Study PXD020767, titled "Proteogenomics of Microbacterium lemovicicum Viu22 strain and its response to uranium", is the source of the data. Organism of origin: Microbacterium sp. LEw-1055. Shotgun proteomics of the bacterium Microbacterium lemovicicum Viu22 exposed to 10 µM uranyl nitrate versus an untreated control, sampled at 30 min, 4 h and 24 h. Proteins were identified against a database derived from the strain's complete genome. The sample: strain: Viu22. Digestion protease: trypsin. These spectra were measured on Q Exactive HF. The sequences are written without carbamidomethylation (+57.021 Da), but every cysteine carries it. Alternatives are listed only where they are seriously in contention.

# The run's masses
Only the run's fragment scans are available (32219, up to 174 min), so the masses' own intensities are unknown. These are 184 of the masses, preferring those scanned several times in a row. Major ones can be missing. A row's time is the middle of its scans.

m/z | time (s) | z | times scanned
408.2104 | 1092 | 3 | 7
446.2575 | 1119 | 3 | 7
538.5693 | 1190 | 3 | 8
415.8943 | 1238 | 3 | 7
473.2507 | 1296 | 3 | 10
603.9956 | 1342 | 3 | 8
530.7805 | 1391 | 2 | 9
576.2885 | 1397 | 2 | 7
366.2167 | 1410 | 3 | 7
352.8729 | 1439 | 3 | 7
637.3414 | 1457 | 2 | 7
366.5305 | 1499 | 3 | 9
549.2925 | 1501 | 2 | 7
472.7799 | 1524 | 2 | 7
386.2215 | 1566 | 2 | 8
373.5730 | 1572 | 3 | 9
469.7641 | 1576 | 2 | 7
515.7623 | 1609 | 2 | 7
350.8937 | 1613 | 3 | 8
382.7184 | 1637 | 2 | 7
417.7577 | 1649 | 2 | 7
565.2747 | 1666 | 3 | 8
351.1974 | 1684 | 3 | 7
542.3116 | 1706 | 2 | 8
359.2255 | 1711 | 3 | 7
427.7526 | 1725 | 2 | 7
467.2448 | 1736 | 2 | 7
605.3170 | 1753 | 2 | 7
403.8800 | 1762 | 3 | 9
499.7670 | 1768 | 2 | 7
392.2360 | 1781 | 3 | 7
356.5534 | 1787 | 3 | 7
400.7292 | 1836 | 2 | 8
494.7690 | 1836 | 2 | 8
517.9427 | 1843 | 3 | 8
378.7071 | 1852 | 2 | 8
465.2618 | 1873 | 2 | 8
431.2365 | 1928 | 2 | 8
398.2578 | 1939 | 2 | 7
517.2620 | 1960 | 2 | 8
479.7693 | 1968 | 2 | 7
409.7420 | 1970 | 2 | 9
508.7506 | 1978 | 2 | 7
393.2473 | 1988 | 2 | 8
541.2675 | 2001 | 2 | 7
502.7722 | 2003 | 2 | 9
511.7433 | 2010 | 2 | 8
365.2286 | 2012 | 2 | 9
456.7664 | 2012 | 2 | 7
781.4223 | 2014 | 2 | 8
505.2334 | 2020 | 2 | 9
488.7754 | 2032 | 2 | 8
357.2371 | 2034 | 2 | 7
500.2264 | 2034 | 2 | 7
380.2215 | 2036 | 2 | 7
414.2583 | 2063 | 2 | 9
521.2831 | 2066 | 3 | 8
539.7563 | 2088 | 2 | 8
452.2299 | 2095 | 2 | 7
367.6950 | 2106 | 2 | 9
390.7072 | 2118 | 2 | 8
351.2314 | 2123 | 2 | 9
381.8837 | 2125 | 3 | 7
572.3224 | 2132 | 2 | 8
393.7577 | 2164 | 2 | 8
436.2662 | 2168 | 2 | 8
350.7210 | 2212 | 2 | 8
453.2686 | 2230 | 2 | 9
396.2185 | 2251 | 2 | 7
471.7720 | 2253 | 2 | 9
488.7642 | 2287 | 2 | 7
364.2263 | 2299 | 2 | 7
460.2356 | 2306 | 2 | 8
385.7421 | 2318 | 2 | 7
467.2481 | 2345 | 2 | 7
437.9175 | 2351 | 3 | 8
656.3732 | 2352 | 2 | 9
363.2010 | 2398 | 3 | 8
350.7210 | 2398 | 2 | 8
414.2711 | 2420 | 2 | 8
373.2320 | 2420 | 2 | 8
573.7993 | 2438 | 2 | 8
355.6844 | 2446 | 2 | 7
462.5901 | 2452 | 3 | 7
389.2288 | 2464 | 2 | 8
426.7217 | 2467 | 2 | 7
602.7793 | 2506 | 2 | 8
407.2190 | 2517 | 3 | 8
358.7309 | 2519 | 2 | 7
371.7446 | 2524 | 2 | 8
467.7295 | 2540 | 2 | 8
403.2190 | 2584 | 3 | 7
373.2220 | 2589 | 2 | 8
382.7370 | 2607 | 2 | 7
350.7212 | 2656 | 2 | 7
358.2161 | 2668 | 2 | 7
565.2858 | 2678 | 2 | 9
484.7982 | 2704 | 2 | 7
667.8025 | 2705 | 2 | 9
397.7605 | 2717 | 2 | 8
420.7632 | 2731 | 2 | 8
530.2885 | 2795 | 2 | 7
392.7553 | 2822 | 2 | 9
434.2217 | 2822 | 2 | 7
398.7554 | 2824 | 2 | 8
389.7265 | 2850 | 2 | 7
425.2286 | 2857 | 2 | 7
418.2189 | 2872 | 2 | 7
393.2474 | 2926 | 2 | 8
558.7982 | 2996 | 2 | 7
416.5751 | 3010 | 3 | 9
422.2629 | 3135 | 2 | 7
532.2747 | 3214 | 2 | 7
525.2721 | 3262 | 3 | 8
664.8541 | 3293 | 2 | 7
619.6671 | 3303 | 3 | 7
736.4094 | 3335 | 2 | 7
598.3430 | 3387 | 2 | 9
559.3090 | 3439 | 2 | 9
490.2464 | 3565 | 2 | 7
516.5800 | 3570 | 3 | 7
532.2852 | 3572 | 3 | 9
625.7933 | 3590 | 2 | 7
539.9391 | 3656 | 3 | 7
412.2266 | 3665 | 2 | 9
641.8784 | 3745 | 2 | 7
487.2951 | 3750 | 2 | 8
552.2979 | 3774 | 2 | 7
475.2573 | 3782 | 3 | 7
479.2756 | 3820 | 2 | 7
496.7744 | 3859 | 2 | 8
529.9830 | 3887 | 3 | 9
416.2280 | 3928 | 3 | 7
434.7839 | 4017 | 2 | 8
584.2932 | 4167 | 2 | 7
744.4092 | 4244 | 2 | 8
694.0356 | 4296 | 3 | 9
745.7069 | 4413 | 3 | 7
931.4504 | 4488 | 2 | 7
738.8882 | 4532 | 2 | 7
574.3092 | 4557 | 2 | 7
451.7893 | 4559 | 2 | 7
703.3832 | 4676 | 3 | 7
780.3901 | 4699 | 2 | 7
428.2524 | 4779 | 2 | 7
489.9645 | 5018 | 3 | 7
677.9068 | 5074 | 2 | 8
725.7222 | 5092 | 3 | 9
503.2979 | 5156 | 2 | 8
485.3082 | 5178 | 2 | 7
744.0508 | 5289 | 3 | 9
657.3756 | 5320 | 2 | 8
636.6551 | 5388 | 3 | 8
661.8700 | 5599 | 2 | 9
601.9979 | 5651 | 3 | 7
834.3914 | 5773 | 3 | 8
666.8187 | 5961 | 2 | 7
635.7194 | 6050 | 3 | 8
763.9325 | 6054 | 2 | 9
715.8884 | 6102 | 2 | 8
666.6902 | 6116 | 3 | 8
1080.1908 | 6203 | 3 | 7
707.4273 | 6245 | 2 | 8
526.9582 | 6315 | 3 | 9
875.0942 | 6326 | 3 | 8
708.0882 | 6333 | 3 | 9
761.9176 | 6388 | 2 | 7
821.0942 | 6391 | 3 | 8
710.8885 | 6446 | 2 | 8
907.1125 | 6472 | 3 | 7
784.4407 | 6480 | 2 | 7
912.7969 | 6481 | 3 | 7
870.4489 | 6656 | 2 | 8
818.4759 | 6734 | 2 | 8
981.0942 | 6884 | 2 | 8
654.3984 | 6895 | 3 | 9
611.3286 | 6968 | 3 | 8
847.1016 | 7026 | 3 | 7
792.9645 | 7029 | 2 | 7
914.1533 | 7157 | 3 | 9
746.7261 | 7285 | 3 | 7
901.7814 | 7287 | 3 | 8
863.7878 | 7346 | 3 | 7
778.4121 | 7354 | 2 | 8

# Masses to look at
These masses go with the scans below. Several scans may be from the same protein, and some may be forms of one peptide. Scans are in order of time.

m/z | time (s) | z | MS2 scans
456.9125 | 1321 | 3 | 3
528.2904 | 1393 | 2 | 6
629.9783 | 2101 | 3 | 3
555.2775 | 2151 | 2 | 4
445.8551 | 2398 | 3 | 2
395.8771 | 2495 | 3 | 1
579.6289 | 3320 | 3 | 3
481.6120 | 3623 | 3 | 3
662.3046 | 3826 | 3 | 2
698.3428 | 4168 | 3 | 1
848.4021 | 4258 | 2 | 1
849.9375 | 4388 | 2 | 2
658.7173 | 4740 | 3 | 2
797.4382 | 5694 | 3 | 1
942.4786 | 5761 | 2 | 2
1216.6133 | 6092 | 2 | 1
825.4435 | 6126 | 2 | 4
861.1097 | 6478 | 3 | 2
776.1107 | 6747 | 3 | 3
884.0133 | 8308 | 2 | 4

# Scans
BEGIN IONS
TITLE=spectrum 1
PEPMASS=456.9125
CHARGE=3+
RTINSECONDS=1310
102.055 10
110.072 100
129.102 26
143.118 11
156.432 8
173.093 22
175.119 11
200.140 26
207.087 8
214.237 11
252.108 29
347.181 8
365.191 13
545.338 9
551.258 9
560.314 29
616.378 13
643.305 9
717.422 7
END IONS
Proposed peptide: HNIADTTALREK
Estimated probability: 0.99
Ions assigned:
102.055  imm E
110.072  imm H
129.102  y1-H2O
173.093  internal TA
252.108  b2
347.181  b3-H2O
365.191  b3
545.338  y4
551.258  b5
616.378  y5
717.422  y6

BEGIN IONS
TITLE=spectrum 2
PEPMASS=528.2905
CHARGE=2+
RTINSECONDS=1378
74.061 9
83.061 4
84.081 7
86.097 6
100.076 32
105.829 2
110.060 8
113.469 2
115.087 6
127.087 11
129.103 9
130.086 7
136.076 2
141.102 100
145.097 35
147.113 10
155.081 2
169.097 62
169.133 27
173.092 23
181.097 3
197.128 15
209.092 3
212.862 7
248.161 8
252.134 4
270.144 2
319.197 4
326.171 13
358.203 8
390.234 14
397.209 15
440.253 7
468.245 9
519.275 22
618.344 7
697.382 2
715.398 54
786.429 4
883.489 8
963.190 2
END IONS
Proposed peptide: ATPAPVEAATK
Estimated probability: 0.99
Ions assigned:
74.061  imm T
84.081  imm K-NH3
129.103  y1-H2O
130.086  y1-NH3
145.097  a2
147.113  y1
155.081  b2-H2O
173.092  b2
248.161  y2
252.134  b3-H2O
270.144  b3
319.197  y3
326.171  internal PVE
358.203  y7++
390.234  y4
397.209  internal APVE
468.245  internal PVEAA
519.275  y5
618.344  y6
697.382  y7-H2O
715.398  y7
786.429  y8
883.489  y9

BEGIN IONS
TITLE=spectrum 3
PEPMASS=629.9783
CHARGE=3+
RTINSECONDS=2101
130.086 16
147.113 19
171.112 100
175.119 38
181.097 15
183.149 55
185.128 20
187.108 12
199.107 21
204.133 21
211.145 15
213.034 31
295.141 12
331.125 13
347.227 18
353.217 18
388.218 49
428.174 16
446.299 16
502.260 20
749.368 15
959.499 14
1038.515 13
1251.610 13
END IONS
Proposed peptide: PTNDPLPDRPAPDNPSGK
Estimated probability: 0.90
Ions assigned:
130.086  y1-NH3
147.113  y1
171.112  a2
181.097  b2-H2O
183.149  internal PL-CO
187.108  y2-NH3
199.107  b2
204.133  y2
211.145  internal PL
295.141  b3-H2O
331.125  internal TND
388.218  y4
428.174  b4
502.260  y5
1038.515  y10

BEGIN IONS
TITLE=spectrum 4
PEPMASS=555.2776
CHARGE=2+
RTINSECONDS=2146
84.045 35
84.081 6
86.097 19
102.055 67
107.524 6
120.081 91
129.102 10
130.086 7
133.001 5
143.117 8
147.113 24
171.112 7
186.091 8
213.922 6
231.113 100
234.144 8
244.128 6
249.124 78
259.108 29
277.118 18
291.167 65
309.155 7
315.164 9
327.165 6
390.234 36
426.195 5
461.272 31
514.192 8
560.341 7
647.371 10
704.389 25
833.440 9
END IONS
Proposed peptide: EFEGSVAVGSK
Estimated probability: 0.99
Ions assigned:
84.045  imm E-H2O
84.081  imm K-NH3
102.055  a1
120.081  imm F
129.102  y1-H2O
130.086  y1-NH3
143.117  internal VA-CO
147.113  y1
171.112  internal VA
234.144  y2
244.128  internal GSV
249.124  a2
259.108  b2-H2O
277.118  b2
291.167  y3
315.164  internal GSVA
390.234  y4
461.272  y5
560.341  y6
647.371  y7
704.389  y8
833.440  y9

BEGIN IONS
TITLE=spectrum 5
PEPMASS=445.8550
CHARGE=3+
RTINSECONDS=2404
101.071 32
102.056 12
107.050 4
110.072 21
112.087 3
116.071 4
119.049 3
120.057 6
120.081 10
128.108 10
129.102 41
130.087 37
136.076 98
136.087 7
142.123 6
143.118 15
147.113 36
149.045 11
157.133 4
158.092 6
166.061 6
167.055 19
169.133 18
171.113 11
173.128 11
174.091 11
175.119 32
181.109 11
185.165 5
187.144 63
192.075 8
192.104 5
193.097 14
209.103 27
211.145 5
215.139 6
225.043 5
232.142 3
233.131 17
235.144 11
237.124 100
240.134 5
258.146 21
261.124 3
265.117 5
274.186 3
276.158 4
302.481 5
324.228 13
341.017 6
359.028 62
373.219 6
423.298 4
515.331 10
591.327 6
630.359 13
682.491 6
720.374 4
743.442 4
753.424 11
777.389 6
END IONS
Proposed peptide: none found

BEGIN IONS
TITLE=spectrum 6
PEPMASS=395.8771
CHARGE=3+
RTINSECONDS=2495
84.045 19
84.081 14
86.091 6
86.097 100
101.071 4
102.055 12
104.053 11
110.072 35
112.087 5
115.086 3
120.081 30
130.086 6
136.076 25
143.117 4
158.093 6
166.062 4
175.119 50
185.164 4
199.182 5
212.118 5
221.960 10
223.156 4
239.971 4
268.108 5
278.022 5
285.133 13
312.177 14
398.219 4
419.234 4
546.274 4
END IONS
Proposed peptide: FHLIEAYHR
Estimated probability: 0.99
Ions assigned:
84.045  imm E-H2O
86.097  imm L/I
102.055  imm E
110.072  imm H
112.087  imm R-NH3
120.081  imm F
136.076  imm Y
158.093  y1-NH3
175.119  y1
285.133  b2
312.177  y2
398.219  b3
546.274  y4

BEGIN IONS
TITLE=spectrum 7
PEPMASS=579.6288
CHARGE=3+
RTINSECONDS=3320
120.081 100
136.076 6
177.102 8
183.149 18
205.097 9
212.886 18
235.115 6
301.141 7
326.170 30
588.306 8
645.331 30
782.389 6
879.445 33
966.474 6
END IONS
Proposed peptide: FGQPLDLSPHGPATSGR
Estimated probability: 0.90
Ions assigned:
120.081  imm F
177.102  a2
205.097  b2
326.170  internal PLD
588.306  y6
645.331  y7
782.389  y8
879.445  y9
966.474  y10

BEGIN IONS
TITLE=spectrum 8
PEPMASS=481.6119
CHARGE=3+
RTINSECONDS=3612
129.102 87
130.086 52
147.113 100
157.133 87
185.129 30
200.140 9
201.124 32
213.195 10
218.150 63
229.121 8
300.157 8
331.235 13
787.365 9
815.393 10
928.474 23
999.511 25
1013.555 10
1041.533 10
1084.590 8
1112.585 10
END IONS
Proposed peptide: LADLESRDVLLAK
Estimated probability: 0.99
Ions assigned:
129.102  y1-H2O
130.086  y1-NH3
147.113  y1
157.133  a2
185.129  b2
200.140  y2-H2O
201.124  y2-NH3
218.150  y2
229.121  internal DL
300.157  b3
331.235  y3
999.511  b9
1013.555  y9-NH3
1112.585  b10

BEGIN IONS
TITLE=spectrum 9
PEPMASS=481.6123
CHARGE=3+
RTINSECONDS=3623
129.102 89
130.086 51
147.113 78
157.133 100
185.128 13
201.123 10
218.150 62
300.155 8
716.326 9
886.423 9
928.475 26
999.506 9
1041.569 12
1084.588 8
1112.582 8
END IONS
Same precursor as scan 8 and at about the same time. Shared peaks include that scan's b2, b3, b9, b10, y1 and y2.
Proposed peptide: LADLESRDVLLAK
Estimated probability: 0.99
Ions assigned:
129.102  y1-H2O
130.086  y1-NH3
147.113  y1
157.133  a2
185.128  b2
201.123  y2-NH3
218.150  y2
300.155  b3
999.506  b9
1112.582  b10

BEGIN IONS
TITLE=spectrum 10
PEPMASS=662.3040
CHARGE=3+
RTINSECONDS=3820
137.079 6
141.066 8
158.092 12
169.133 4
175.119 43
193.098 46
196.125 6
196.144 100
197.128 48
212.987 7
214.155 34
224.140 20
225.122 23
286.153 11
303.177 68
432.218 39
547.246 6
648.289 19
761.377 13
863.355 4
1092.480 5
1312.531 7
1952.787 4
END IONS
Proposed peptide: QLGYDNFDRDLTDEQR
Estimated probability: 0.90
Ions assigned:
158.092  y1-NH3
175.119  y1
214.155  a2
224.140  b2-H2O
225.122  b2-NH3
286.153  y2-NH3
303.177  y2
432.218  y3
547.246  y4
648.289  y5
761.377  y6
1092.480  b9-NH3

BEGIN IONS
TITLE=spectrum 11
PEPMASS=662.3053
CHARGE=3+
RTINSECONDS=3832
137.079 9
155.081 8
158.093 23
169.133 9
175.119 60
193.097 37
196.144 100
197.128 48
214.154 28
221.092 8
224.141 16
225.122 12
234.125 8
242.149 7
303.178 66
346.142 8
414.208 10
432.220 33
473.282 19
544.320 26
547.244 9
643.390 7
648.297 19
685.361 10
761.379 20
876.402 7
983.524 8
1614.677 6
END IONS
The same precursor as scan 10 and at about the same time. Recurring here: scan 10's y1, y2, y3, y4, y5 and y6.
Proposed peptide: QLGYDNFDRDLTDEQR
Estimated probability: 0.99
Ions assigned:
158.093  y1-NH3
175.119  y1
193.097  internal GY-CO
214.154  a2
221.092  internal GY
224.141  b2-H2O
225.122  b2-NH3
242.149  b2
303.178  y2
414.208  y3-H2O
432.220  y3
547.244  y4
648.297  y5
761.379  y6
876.402  y7

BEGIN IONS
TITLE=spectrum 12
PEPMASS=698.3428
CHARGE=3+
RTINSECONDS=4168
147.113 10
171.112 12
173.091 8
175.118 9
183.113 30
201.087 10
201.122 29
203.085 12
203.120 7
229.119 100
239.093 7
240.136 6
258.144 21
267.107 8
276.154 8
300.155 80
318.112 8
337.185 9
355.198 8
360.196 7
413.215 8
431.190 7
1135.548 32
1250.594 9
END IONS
Proposed peptide: LDAMVAEIDPDRPWAHEK
Estimated probability: 0.90
Ions assigned:
147.113  y1
171.112  internal VA
173.091  internal AE-CO
201.087  internal AE
201.122  a2
203.085  internal AM
229.119  b2
258.144  y2-H2O
267.107  internal HE
276.154  y2
300.155  b3
318.112  internal DAM
413.215  y3
431.190  b4
1250.594  y10

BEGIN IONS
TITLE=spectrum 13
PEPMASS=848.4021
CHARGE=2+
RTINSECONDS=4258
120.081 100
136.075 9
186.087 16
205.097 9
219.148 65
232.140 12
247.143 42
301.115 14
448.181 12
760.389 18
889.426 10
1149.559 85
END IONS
Proposed peptide: VFGQDPYENSDVLGR
Estimated probability: 0.90
Ions assigned:
120.081  imm F
136.075  imm Y
186.087  internal GQ
205.097  internal FG
219.148  a2
232.140  y2
247.143  b2
301.115  internal GQD
448.181  internal FGQD
760.389  y7
889.426  y8
1149.559  y10

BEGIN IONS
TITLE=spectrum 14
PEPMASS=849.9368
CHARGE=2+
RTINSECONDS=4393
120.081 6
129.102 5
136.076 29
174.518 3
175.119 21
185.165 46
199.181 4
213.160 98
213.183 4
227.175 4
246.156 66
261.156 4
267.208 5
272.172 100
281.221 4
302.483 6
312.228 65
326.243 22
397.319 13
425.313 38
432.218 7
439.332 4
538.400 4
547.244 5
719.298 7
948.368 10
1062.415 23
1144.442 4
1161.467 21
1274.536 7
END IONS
Proposed peptide: VIVLIVNGGDGDDADAR
Estimated probability: 0.99
Ions assigned:
175.119  y1
185.165  a2
199.181  internal LI-CO
213.160  b2
227.175  internal LI
246.156  y2
312.228  b3
326.243  internal IVL
397.319  a4
425.313  b4
432.218  y4
439.332  internal IVLI
538.400  b5
547.244  y5
719.298  y7
948.368  y10
1062.415  y11
1144.442  y12-NH3
1161.467  y12

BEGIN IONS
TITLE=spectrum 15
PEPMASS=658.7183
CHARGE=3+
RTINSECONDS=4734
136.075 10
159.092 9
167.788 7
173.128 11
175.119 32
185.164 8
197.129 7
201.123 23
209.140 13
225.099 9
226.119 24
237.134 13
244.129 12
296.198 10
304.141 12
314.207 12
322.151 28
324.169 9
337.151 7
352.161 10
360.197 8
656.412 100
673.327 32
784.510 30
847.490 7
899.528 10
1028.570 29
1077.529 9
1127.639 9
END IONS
Proposed peptide: PSHVLSLLVEDKPGLLTR
Estimated probability: 0.90
Ions assigned:
173.128  internal LS-CO
175.119  y1
201.123  internal LS
209.140  internal HV-CO
225.099  internal SH
237.134  internal HV
244.129  internal DK
296.198  internal LSL-H2O
304.141  b3-H2O
314.207  internal LSL
322.151  b3
324.169  internal SHV
656.412  y6
784.510  y7
847.490  b8
899.528  y8
1028.570  y9
1127.639  y10

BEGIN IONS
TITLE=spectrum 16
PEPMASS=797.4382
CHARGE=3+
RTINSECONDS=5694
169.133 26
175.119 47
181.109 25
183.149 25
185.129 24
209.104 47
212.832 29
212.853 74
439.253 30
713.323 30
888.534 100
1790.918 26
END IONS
Proposed peptide: HADEFLPLLDLHTPIVPAVHR
Estimated probability: 0.60
Ions assigned:
175.119  y1
181.109  a2
209.104  b2
439.253  internal PLLD
713.323  b6
888.534  y8

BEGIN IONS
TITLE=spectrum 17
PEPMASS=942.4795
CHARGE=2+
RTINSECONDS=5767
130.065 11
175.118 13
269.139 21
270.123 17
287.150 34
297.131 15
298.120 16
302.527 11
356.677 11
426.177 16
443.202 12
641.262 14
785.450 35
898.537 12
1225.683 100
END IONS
Proposed peptide: QWQTDPTELPAEIISR
Estimated probability: 0.90
Ions assigned:
175.118  y1
287.150  a2
297.131  b2-H2O
298.120  b2-NH3
426.177  b3-NH3
443.202  b3
641.262  b5-H2O
785.450  y7
898.537  y8
1225.683  y11

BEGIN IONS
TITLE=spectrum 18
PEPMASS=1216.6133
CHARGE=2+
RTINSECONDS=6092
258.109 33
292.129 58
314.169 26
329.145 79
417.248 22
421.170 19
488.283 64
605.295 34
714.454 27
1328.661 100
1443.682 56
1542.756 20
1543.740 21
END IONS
Proposed peptide: LYQEALATVDPDESADLLAQAAK
Estimated probability: 0.90
Ions assigned:
258.109  internal QE
292.129  internal YQ
314.169  internal EAL
329.145  internal QEA
417.248  y4
421.170  internal YQE
488.283  y5
605.295  b5
714.454  y7
1328.661  y13
1443.682  y14
1542.756  y15

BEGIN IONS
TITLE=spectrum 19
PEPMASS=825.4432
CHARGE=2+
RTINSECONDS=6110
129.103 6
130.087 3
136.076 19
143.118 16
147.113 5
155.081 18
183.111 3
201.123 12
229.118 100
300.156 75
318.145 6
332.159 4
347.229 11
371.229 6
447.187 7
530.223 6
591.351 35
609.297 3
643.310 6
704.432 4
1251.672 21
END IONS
Proposed peptide: IDAVPGYETLPFSLK
Estimated probability: 0.99
Ions assigned:
129.103  y1-H2O
130.087  y1-NH3
136.076  imm Y
147.113  y1
155.081  internal PG
201.123  a2
229.118  b2
300.156  b3
318.145  internal PGY
332.159  internal PFS
347.229  y3
447.187  internal PGYE
591.351  y5
704.432  y6
1251.672  y11

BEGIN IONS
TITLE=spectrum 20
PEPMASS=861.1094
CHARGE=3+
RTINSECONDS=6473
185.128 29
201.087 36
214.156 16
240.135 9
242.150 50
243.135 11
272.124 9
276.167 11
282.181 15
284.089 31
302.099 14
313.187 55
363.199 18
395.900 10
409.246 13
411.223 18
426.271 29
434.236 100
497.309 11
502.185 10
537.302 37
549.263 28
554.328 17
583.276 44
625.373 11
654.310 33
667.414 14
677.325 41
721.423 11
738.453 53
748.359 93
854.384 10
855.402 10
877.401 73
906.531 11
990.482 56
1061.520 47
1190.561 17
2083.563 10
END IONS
Proposed peptide: QLALQIAPAIEGDAEALEAQDASTR
Estimated probability: 0.99
Ions assigned:
185.128  internal LA
201.087  internal AE
214.156  a2
240.135  internal APA
242.150  b2
243.135  internal IE
272.124  internal AEA
276.167  y2
282.181  internal IAP
284.089  internal EGD-H2O
302.099  internal EGD
313.187  b3
363.199  y3
409.246  b4-NH3
411.223  internal PAIE
426.271  b4
434.236  y4
537.302  b5-NH3
549.263  y5
554.328  b5
583.276  internal PAIEGD
667.414  b6
677.325  y6
721.423  b7-NH3
738.453  b7
748.359  y7
877.401  y8
990.482  y9
1061.520  y10
1190.561  y11

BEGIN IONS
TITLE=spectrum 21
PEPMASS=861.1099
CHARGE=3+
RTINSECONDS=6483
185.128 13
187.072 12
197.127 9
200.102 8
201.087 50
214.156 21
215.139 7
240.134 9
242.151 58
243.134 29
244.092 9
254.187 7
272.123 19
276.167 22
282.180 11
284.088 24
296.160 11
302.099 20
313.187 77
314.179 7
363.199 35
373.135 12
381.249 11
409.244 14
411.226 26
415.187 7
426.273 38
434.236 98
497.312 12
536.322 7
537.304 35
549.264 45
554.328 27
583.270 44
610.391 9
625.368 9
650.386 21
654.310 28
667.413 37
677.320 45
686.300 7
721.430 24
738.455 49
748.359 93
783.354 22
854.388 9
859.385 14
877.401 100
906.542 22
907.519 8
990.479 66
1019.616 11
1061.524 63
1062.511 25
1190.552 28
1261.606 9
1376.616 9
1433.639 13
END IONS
Same precursor as scan 20 and at about the same time. Shared peaks include scan 20's y4, y5, y6, y7, y8, y9, y10 and y11.
Proposed peptide: QLALQIAPAIEGDAEALEAQDASTR
Estimated probability: 0.99
Ions assigned:
185.128  internal LA
187.072  internal EG
200.102  internal AQ
201.087  internal AE
214.156  a2
215.139  internal IE-CO
240.134  internal APA
242.151  b2
243.134  internal IE
244.092  internal QD
272.123  internal AEA
276.167  y2
282.180  internal IAP
284.088  internal EGD-H2O
296.160  b3-NH3
302.099  internal EGD
313.187  b3
363.199  y3
373.135  internal EGDA
409.244  b4-NH3
411.226  internal PAIE
426.273  b4
434.236  y4
536.322  b5-H2O
537.304  b5-NH3
549.264  y5
554.328  b5
583.270  internal PAIEGD
650.386  b6-NH3
667.413  b6
677.320  y6
721.430  b7-NH3
738.455  b7
748.359  y7
859.385  y8-H2O
877.401  y8
906.542  b9
990.479  y9
1019.616  b10
1061.524  y10
1190.552  y11
1261.606  y12
1376.616  y13
1433.639  y14

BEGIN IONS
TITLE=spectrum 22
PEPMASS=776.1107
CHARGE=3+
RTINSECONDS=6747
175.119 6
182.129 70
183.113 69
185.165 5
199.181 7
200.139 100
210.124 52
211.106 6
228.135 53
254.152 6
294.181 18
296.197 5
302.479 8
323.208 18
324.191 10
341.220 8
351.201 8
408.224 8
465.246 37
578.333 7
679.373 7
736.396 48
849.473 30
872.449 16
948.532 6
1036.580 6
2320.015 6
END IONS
Proposed peptide: QVILDEVRVPASAVLGTLGGGFK
Estimated probability: 0.90
Ions assigned:
200.139  a2
210.124  b2-H2O
211.106  b2-NH3
228.135  b2
294.181  y2
323.208  b3-H2O
324.191  b3-NH3
341.220  b3
351.201  y3
408.224  y4
465.246  y5
578.333  y6
679.373  y7
736.396  y8
849.473  y9

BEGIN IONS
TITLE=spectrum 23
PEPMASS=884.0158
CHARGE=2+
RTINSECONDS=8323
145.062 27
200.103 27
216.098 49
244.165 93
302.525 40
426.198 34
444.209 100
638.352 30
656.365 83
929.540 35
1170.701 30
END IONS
Proposed peptide: SGAIDLVVIDSVAALVPK
Estimated probability: 0.90
Ions assigned:
145.062  b2
216.098  b3
244.165  y2
426.198  b5-H2O
444.209  b5
638.352  b7-H2O
656.365  b7

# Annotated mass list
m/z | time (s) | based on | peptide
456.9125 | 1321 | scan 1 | HNIADTTALREK
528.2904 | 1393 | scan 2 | ATPAPVEAATK
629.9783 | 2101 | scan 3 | PTNDPLPDRPAPDNPSGK
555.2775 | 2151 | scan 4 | EFEGSVAVGSK
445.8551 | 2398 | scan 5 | unknown
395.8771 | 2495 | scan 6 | FHLIEAYHR
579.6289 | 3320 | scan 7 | FGQPLDLSPHGPATSGR
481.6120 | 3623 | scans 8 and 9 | LADLESRDVLLAK
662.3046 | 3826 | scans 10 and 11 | QLGYDNFDRDLTDEQR
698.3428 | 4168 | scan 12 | LDAMVAEIDPDRPWAHEK
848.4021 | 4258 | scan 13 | VFGQDPYENSDVLGR
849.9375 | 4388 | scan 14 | VIVLIVNGGDGDDADAR
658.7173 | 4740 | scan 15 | PSHVLSLLVEDKPGLLTR
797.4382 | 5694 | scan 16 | HADEFLPLLDLHTPIVPAVHR (uncertain)
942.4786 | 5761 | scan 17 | QWQTDPTELPAEIISR
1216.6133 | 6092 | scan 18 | LYQEALATVDPDESADLLAQAAK
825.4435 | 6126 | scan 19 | IDAVPGYETLPFSLK
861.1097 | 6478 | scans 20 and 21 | QLALQIAPAIEGDAEALEAQDASTR
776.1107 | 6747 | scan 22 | QVILDEVRVPASAVLGTLGGGFK
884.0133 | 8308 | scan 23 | SGAIDLVVIDSVAALVPK